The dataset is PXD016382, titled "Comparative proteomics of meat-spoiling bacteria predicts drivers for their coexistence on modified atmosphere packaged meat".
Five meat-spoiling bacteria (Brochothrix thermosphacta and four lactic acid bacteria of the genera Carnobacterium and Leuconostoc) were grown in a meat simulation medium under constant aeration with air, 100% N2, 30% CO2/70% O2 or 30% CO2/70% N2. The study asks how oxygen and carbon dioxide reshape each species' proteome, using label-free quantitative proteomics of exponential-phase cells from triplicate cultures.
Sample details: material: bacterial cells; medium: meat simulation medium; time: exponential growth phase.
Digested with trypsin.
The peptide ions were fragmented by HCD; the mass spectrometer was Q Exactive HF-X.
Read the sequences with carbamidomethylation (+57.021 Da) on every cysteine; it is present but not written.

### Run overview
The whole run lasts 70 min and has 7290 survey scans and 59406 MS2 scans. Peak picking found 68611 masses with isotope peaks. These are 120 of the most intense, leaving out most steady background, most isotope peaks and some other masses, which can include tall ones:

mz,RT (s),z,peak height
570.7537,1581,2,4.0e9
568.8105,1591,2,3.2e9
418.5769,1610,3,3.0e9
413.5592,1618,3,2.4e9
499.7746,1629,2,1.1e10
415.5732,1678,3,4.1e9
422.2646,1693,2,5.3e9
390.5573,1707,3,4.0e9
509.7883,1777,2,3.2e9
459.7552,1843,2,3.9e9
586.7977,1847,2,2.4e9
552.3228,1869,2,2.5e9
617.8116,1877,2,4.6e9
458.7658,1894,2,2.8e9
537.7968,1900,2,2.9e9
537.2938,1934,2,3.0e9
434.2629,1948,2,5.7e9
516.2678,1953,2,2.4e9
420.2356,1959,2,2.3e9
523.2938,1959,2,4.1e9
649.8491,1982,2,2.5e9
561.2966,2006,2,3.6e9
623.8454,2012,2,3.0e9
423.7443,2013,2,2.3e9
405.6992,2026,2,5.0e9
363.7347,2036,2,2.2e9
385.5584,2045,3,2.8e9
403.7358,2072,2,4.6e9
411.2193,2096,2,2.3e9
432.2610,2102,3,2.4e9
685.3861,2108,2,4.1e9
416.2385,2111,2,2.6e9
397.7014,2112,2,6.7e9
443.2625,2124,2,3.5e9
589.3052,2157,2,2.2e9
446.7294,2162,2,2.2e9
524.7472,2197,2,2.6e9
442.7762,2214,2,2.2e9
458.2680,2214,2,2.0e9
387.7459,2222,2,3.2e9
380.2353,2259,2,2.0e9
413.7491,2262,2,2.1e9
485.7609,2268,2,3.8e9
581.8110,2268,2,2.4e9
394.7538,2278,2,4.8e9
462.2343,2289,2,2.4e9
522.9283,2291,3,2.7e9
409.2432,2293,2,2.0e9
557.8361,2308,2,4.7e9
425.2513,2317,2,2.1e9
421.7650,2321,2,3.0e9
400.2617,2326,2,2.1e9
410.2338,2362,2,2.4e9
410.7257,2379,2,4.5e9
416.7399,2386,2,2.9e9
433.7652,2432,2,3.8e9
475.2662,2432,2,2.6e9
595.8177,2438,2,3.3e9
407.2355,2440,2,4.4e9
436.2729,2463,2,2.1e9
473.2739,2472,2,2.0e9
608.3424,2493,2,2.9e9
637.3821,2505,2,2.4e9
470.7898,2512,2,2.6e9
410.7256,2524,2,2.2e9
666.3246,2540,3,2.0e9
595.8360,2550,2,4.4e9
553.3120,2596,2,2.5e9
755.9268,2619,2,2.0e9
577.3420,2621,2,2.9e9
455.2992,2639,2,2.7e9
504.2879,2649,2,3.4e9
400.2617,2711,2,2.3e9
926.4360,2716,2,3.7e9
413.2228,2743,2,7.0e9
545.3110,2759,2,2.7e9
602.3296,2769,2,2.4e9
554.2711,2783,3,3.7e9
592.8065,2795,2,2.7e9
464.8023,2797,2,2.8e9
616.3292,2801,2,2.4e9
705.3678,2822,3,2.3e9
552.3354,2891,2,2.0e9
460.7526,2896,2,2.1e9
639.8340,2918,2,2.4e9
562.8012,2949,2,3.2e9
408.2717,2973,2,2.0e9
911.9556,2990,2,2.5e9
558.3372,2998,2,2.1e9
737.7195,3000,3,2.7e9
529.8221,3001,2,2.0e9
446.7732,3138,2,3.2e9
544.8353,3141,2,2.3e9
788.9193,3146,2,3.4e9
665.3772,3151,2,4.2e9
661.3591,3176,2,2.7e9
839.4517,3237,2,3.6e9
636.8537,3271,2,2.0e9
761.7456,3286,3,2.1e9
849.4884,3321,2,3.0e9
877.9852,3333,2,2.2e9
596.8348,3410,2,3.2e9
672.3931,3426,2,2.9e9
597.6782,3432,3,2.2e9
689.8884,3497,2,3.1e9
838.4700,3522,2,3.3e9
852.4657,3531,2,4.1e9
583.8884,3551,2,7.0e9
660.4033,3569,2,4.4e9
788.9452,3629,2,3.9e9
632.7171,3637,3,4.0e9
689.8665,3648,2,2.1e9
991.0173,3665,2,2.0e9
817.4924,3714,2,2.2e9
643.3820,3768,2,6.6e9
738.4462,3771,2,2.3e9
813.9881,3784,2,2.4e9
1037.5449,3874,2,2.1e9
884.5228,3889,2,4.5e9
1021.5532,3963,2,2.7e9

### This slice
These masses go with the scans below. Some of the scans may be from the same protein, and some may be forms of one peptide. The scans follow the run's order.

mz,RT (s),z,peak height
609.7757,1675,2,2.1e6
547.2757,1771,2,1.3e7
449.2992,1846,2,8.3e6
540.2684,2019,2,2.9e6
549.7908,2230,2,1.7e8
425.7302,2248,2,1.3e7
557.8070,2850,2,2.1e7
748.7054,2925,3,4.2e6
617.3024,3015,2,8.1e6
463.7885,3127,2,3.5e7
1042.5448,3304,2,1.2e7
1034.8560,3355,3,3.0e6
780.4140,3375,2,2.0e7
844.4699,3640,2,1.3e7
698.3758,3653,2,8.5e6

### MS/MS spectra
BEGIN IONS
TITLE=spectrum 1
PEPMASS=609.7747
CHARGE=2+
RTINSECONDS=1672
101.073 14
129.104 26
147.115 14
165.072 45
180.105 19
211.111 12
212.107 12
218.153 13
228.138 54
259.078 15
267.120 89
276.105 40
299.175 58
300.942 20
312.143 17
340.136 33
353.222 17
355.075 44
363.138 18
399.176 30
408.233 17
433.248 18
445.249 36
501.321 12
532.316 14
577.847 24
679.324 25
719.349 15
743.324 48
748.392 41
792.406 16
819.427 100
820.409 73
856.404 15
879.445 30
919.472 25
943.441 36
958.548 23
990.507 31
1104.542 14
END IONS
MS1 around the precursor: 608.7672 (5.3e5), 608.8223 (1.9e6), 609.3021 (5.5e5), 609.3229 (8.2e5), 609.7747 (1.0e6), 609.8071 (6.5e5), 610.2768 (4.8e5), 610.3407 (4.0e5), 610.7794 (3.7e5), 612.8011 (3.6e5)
Ions assigned: 743.324 [y6], 856.404 [y7 +I], 943.441 [y8 +S], 276.105 [b2 +M(+15.99)Q], 363.138 [b3 +S], 679.324 [y6-CH4SO], 792.406 [y7-CH4SO], 879.445 [y8-CH4SO], 212.107 [b2-CH4SO], 259.078 [b2-NH3], 101.073 [immonium Q]
Proposed sequence: M(+15.99)QSIGM(+15.99)NSYR
Assignment confidence: 0.90
Runners-up: none close

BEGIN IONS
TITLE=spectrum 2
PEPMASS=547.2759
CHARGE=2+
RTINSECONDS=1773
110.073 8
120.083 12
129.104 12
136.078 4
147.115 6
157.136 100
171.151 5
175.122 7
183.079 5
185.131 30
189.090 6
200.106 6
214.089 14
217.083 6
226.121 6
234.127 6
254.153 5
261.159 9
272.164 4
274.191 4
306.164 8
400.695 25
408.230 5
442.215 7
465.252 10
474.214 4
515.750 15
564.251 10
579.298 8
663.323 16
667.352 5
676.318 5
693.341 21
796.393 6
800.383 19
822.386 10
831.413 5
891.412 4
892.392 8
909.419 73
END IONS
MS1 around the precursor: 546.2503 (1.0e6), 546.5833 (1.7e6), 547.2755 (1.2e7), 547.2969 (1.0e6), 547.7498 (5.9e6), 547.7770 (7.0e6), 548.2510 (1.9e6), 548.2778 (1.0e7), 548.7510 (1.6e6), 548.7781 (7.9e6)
Ions assigned: 147.115 [y1 +K], 261.159 [y2 +N], 408.230 [y3 +F], 465.252 [y4 +G], 579.298 [y5 +N], 693.341 [y6 +N], 822.386 [y7 +E], 909.419 [y8 +S], 185.131 [b2 +AL], 272.164 [b3 +S], 129.104 [y1-H2O], 676.318 [y6-NH3], 891.412 [y8-H2O], 892.392 [y8-NH3], 254.153 [b3-H2O], 157.136 [a2], 189.090 [int SE-CO], 217.083 [int SE], 120.083 [immonium F]
Proposed sequence: ALSENNGFNK
Assignment confidence: 0.99
Runners-up: none close

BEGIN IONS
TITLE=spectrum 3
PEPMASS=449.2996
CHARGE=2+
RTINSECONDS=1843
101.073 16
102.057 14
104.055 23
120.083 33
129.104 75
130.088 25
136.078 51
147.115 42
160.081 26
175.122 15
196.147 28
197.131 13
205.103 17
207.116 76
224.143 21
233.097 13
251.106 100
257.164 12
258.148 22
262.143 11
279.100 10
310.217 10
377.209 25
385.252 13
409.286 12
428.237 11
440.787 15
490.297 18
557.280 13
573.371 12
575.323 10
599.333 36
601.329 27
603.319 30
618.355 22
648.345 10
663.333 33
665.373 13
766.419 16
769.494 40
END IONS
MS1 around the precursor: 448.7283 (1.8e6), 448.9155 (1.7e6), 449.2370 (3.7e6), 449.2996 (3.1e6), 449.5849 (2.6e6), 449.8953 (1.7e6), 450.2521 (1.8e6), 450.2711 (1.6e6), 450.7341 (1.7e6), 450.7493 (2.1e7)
Ions assigned: 147.115 [y1 +K], 262.143 [y2 +D], 573.371 [y5 +LVV], 769.494 [y7 +PV], 385.252 [y7++], 129.104 [y1-H2O], 130.088 [y1-NH3], 310.217 [b6-NH3++], 440.787 [parent-NH3++]
Proposed sequence: KPVLVVDK
Assignment confidence: 0.99
Runners-up: none close

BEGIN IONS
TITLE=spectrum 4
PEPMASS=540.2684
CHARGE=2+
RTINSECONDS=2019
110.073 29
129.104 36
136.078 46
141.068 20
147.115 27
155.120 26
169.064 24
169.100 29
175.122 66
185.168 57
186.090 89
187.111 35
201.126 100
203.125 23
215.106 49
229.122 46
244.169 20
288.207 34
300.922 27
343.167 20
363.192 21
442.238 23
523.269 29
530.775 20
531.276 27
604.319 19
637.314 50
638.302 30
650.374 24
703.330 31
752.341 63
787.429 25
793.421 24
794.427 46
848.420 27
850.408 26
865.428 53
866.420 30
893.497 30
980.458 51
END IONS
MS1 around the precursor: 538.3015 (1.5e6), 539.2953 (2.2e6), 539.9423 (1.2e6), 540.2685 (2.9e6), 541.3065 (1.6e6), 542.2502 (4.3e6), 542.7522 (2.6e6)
Ions assigned: 175.122 [y1 +R], 523.269 [y4 +NYA], 637.314 [y5 +N], 752.341 [y6 +D], 865.428 [y7 +L], 980.458 [y8 +D], 215.106 [b2 +VD], 187.111 [a2], 343.167 [int LDN], 136.078 [immonium Y]
Proposed sequence: VDLDNNYAR
Assignment confidence: 0.99
Runners-up: none close

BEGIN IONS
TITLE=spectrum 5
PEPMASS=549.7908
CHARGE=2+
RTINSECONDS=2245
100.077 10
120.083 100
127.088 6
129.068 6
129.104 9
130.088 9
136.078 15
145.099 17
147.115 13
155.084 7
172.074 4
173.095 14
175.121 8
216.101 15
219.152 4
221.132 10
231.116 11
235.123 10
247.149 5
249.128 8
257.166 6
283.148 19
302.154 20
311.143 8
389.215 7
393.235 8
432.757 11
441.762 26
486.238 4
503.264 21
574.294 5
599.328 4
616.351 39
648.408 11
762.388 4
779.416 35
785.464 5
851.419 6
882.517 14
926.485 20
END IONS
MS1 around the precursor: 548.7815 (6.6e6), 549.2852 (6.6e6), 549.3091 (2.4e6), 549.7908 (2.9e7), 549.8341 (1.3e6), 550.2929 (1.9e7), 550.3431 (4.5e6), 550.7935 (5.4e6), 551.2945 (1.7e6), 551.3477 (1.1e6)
Ions assigned: 147.115 [y1 +K], 389.215 [y3 +NQ], 503.264 [y4 +N], 616.351 [y5 +L], 779.416 [y6 +Y], 926.485 [y7 +F], 173.095 [b2 +AT], 129.104 [y1-H2O], 130.088 [y1-NH3], 257.166 [y2-H2O], 486.238 [y4-NH3], 599.328 [y5-NH3], 762.388 [y6-NH3], 155.084 [b2-H2O], 302.154 [b3-H2O], 145.099 [a2], 221.132 [int TF-CO], 231.116 [int TF-H2O], 249.128 [int TF], 283.148 [int FY-CO], 311.143 [int FY], 120.083 [immonium F], 136.078 [immonium Y]
Proposed sequence: ATFYLNNQK
Assignment confidence: 0.99
Runners-up: none close

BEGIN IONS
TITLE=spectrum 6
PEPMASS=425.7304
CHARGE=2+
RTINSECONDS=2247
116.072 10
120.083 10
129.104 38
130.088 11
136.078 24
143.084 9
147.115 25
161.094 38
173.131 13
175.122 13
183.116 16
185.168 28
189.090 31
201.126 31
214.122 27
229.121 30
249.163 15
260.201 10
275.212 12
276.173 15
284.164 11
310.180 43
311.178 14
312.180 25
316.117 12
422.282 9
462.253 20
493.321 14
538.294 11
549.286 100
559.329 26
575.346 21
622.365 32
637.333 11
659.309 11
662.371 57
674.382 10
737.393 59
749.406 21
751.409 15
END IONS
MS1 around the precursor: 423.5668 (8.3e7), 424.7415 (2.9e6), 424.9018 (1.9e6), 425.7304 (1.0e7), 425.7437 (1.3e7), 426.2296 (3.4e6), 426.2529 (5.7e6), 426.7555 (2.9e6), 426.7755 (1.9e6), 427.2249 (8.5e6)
Ions assigned: 175.122 [y1 +R], 276.173 [y2 +T], 462.253 [y3 +W], 549.286 [y4 +S], 662.371 [y5 +I], 749.406 [y6 +S], 189.090 [b2 +TS], 284.164 [b3-H2O], 161.094 [a2]
Proposed sequence: TSISWTR
Assignment confidence: 0.99
Runners-up: none close

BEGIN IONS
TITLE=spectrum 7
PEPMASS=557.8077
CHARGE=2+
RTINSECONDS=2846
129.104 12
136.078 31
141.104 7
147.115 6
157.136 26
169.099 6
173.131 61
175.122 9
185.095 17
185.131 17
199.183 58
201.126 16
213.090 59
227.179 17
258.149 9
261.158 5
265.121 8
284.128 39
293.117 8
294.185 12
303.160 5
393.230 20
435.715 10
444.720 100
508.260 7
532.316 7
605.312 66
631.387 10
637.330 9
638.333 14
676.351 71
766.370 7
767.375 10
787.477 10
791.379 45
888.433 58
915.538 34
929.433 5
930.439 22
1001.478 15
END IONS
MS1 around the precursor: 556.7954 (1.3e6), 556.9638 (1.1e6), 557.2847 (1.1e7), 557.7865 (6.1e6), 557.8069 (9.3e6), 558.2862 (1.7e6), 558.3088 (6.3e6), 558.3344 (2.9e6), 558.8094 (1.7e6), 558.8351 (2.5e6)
Ions assigned: 175.122 [y1 +R], 393.230 [y3 +FA], 508.260 [y4 +D], 605.312 [y5 +P], 303.160 [y5++], 676.351 [y6 +A], 791.379 [y7 +D], 888.433 [y8 +P], 444.720 [y8++], 227.179 [b2 +LL], 435.715 [y8-H2O++], 199.183 [a2], 141.104 [int AP-CO], 169.099 [int AP], 185.095 [int PD-CO], 213.090 [int PD], 284.128 [int PDA]
Proposed sequence: LLPDAPDFAR
Assignment confidence: 0.99
Runners-up: none close

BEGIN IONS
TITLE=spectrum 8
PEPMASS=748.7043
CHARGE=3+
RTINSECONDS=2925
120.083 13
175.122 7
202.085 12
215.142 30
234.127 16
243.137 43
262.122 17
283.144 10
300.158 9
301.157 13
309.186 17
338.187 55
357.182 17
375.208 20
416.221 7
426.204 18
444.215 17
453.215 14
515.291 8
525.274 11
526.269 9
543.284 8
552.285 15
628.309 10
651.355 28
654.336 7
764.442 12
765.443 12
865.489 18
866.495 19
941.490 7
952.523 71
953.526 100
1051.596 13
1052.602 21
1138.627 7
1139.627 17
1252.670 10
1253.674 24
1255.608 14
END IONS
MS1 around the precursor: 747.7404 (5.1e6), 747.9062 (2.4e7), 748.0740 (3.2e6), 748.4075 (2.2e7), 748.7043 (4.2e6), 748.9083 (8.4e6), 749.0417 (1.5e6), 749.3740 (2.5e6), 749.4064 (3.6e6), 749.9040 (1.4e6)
Ions assigned: none made
Proposed sequence: not identified

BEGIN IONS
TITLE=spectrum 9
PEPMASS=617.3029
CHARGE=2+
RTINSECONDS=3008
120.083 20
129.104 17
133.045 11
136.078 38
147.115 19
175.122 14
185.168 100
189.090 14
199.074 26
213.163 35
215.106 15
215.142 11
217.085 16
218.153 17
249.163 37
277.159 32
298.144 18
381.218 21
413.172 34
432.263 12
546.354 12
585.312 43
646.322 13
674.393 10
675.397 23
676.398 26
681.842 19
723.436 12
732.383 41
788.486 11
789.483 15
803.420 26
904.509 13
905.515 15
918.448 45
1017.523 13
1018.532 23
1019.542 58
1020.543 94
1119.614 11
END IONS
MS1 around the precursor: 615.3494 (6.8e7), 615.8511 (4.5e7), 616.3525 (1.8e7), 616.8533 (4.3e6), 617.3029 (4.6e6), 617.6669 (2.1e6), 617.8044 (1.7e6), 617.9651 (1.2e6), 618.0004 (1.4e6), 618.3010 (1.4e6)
Ions assigned: 147.115 [y1 +K], 218.153 [y2 +A], 381.218 [y3 +Y], 585.312 [y5 +GF], 732.383 [y6 +F], 803.420 [y7 +A], 918.448 [y8 +D], 1017.523 [y9 +V], 217.085 [b2 +ES], 129.104 [y1-H2O], 199.074 [b2-H2O], 298.144 [b3-H2O], 413.172 [b4-H2O], 189.090 [a2], 120.083 [immonium F], 136.078 [immonium Y]
Proposed sequence: ESVDAFGFYAK
Assignment confidence: 0.99
Runners-up: none close

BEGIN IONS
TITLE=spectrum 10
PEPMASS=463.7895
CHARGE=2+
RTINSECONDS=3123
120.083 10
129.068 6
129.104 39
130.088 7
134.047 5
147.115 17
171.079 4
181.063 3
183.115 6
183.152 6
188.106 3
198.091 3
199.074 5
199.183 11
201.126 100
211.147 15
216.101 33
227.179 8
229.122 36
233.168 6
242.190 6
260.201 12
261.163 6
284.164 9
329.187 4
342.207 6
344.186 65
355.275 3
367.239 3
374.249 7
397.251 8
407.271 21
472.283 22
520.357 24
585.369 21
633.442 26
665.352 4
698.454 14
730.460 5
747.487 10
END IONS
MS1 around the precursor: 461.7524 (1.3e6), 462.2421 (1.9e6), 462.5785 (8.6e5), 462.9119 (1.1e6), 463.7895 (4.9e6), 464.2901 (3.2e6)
Ions assigned: 134.047 [y1 +D], 344.186 [y3 +PL], 472.283 [y4 +K], 585.369 [y5 +I], 698.454 [y6 +I], 229.122 [b2 +DL], 342.207 [b3 +I], 201.126 [a2], 183.152 [int PL-CO], 199.183 [int LI-CO], 211.147 [int PL], 227.179 [int LI], 242.190 [int IK], 355.275 [int IIK]
Proposed sequence: DLIIKPLD
Assignment confidence: 0.99
Runners-up: none close

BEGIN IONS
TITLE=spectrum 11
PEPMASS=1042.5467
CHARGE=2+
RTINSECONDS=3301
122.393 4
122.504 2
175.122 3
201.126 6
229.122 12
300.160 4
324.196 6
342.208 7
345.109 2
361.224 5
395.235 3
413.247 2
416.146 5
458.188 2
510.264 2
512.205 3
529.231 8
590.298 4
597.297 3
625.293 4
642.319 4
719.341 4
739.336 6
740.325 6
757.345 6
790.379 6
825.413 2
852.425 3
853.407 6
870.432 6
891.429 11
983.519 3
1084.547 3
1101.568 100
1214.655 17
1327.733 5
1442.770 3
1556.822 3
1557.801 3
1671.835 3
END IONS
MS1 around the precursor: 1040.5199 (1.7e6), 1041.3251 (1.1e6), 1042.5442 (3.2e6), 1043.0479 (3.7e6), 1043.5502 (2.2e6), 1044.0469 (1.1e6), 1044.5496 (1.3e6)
Ions assigned: 175.122 [y1 +R], 361.224 [y3 +SV], 590.298 [y5 +ND], 719.341 [y6 +E], 790.379 [y7 +A], 891.429 [y8 +T], 1101.568 [y10 +PI], 1214.655 [y11 +L], 1327.733 [y12 +L], 1442.770 [y13 +D], 1556.822 [y14 +N], 1671.835 [y15 +D], 229.122 [b2 +EV], 342.208 [b3 +L], 413.247 [b4 +A], 642.319 [b6 +DN], 757.345 [b7 +D], 870.432 [b8 +L], 983.519 [b9 +L], 1084.547 [y10-NH3], 324.196 [b3-H2O], 395.235 [b4-H2O], 510.264 [b5-H2O], 625.293 [b6-NH3], 739.336 [b7-H2O], 740.325 [b7-NH3], 852.425 [b8-H2O], 853.407 [b8-NH3], 201.126 [a2], 300.160 [int LAD], 345.109 [int DND], 416.146 [int ADND]
Proposed sequence: EVLADNDLLPITAENDSVR
Assignment confidence: 0.99
Runners-up: none close

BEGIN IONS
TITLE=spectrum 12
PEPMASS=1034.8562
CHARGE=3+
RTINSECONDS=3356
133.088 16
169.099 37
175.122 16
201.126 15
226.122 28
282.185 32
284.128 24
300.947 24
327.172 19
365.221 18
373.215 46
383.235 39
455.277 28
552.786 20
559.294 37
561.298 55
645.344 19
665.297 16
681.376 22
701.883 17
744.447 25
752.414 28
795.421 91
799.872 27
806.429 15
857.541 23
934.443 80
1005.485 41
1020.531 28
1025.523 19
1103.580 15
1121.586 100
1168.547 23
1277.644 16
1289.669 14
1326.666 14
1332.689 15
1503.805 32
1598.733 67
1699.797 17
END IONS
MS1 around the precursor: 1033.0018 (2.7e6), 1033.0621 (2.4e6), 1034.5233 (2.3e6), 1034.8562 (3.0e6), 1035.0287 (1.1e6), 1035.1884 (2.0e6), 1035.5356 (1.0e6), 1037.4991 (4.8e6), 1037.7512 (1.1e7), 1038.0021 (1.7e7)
Ions assigned: 373.215 [y3 +PEK], 559.294 [y4 +W], 934.443 [y7 +PYD], 1005.485 [y8 +A], 1168.547 [y9 +Y], 1598.733 [y13], 799.872 [y13++], 1699.797 [y14 +T], 455.277 [b4], 681.376 [b6 +PE], 795.421 [b7 +N], 1020.531 [b9 +PQ], 1121.586 [b10 +T], 561.298 [b10++], 1289.669 [b12 +PA], 645.344 [b12++], 701.883 [b13++ +L], 1503.805 [b14 +T], 752.414 [b14++], 1103.580 [b10-H2O], 552.786 [b10-NH3++], 169.099 [int AP], 226.122 [int PQ], 282.185 [int PAL], 284.128 [int PAD], 327.172 [int PQT], 383.235 [int TPAL]
Proposed sequence: RVQAPENPQTPALTPADFYAPYDWPEK at M+1
Assignment confidence: 0.99
Runners-up: none close

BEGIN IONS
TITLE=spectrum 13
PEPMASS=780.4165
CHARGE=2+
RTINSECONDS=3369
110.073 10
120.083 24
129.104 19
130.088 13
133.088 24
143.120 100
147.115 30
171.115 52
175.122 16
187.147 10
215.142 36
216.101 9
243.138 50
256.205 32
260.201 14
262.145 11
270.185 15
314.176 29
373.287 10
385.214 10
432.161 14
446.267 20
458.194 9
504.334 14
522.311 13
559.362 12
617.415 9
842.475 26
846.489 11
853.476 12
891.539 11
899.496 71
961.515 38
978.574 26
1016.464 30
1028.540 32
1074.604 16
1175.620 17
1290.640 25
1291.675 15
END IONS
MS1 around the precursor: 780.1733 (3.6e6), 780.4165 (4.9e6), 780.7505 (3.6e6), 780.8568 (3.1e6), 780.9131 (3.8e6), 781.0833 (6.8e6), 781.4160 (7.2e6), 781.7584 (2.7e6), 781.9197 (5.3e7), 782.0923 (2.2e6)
Ions assigned: 147.115 [y1 +K], 262.145 [y2 +D], 446.267 [y4 +AL], 842.475 [y8], 899.496 [y9 +G], 1028.540 [y10 +E], 1175.620 [y11 +F], 1290.640 [y12 +D], 171.115 [b2 +GI], 270.185 [b3 +V], 385.214 [b4 +D], 129.104 [y1-H2O], 130.088 [y1-NH3], 143.120 [a2], 120.083 [immonium F]
Proposed sequence: GIVDFEGPADIALDK
Assignment confidence: 0.99
Runners-up: none close

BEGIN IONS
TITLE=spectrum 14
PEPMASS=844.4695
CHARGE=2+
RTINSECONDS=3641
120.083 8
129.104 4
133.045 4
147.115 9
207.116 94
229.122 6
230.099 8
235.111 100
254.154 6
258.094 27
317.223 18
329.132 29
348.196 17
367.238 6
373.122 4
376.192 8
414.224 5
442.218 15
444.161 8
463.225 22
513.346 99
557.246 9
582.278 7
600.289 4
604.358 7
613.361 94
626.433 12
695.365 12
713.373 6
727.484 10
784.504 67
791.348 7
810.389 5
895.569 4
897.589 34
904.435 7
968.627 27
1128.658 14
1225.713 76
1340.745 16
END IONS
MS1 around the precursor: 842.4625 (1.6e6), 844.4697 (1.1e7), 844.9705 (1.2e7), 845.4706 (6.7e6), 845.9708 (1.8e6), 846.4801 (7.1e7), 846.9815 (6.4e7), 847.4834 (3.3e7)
Ions assigned: 147.115 [y1 +K], 317.223 [y3 +GL], 513.346 [y5 +PV], 626.433 [y6 +I], 727.484 [y7 +T], 784.504 [y8 +G], 897.589 [y9 +L], 968.627 [y10 +A], 1128.658 [y11 +C], 1225.713 [y12 +P], 613.361 [y12++], 1340.745 [y13 +D], 235.111 [b2 +SF], 348.196 [b3 +L], 463.225 [b4 +D], 791.348 [b7 +PCA], 904.435 [b8 +L], 129.104 [y1-H2O], 604.358 [y12-H2O++], 207.116 [a2], 229.122 [int LD], 230.099 [int PC-CO], 254.154 [int PVG], 258.094 [int PC], 329.132 [int PCA], 367.238 [int IPVG], 373.122 [int DPC], 376.192 [int FLD], 442.218 [int PCAL], 444.161 [int DPCA], 600.289 [int PCALGT], 120.083 [immonium F], 133.045 [immonium C(cam)]
Proposed sequence: SFLDPCALGTIPVGLK
Assignment confidence: 0.99
Runners-up: none close

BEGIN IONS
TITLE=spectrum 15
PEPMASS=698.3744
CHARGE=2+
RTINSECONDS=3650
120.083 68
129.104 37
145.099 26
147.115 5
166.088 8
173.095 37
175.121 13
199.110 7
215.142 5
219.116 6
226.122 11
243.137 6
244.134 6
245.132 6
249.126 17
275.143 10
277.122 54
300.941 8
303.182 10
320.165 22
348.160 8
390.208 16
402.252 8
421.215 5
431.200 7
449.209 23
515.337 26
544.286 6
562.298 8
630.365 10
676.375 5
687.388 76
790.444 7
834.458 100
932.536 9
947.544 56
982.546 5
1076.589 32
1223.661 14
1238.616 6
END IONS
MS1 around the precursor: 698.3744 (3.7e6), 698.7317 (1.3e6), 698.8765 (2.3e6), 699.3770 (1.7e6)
Ions assigned: 175.121 [y1 +R], 303.182 [y2 +Q], 402.252 [y3 +V], 515.337 [y4 +L], 630.365 [y5 +D], 687.388 [y6 +G], 834.458 [y7 +F], 947.544 [y8 +L], 1076.589 [y9 +E], 1223.661 [y10 +F], 173.095 [b2 +TA], 320.165 [b3 +F], 449.209 [b4 +E], 562.298 [b5 +L], 431.200 [b4-H2O], 544.286 [b5-H2O], 145.099 [a2], 421.215 [a4], 215.142 [int EL-CO], 219.116 [int AF], 243.137 [int EL], 249.126 [int FE-CO], 277.122 [int FE], 348.160 [int AFE], 390.208 [int FEL], 120.083 [immonium F]
Proposed sequence: TAFELFGDLVQR
Assignment confidence: 0.99
Runners-up: none close

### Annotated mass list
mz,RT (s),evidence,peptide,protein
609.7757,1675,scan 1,M(+15.99)QSIGM(+15.99)NSYR,Glycoside hydrolase family 1 protein (A0A1D2KCZ2)
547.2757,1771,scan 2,ALSENNGFNK,Glycoside hydrolase family 1 protein (A0A1D2KCZ2)
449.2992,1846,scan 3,KPVLVVDK,3-keto-disaccharide hydrolase domain-containing protein (A0A291KJ21)
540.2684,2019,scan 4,VDLDNNYAR,Glycoside hydrolase family 1 protein (A0A1D2KCZ2)
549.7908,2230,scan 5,ATFYLNNQK,3-keto-disaccharide hydrolase domain-containing protein (A0A291KJ21)
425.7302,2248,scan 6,TSISWTR,Glycoside hydrolase family 1 protein (A0A1D2KCZ2)
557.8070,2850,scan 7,LLPDAPDFAR,3-keto-disaccharide hydrolase domain-containing protein (A0A291KJ21)
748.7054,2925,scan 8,not assigned,-
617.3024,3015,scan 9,ESVDAFGFYAK,Glycoside hydrolase family 1 protein (A0A1D2KCZ2)
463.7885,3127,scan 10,DLIIKPLD,3-keto-disaccharide hydrolase domain-containing protein (A0A291KJ21)
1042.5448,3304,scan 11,EVLADNDLLPITAENDSVR,Glycoside hydrolase family 1 protein (A0A1D2KCZ2)
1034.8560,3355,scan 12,RVQAPENPQTPALTPADFYAPYDWPEK at M+1,Glycoside hydrolase family 1 protein (A0A1D2KCZ2)
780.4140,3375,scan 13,GIVDFEGPADIALDK,3-keto-disaccharide hydrolase domain-containing protein (A0A291KJ21)
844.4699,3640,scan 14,SFLDPCALGTIPVGLK,Glycoside hydrolase family 1 protein (A0A1D2KCZ2)
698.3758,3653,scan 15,TAFELFGDLVQR,Glycoside hydrolase family 1 protein (A0A1D2KCZ2)

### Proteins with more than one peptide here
- Scans 1, 2, 4, 6, 9, 11, 12, 14 and 15: 9 peptides of Glycoside hydrolase family 1 protein (CNY62_08035, A0A1D2KCZ2). These scans cover residues 67-83, 136-158, 247-281, 299-325, 431-439 and 450-459 of its 459 residues.
- Scans 3, 5, 7, 10 and 13: 5 peptides of 3-keto-disaccharide hydrolase domain-containing protein (CNY62_00800, A0A291KJ21). These scans cover residues 58-67, 122-136, 149-165 and 190-197 of its 197 residues.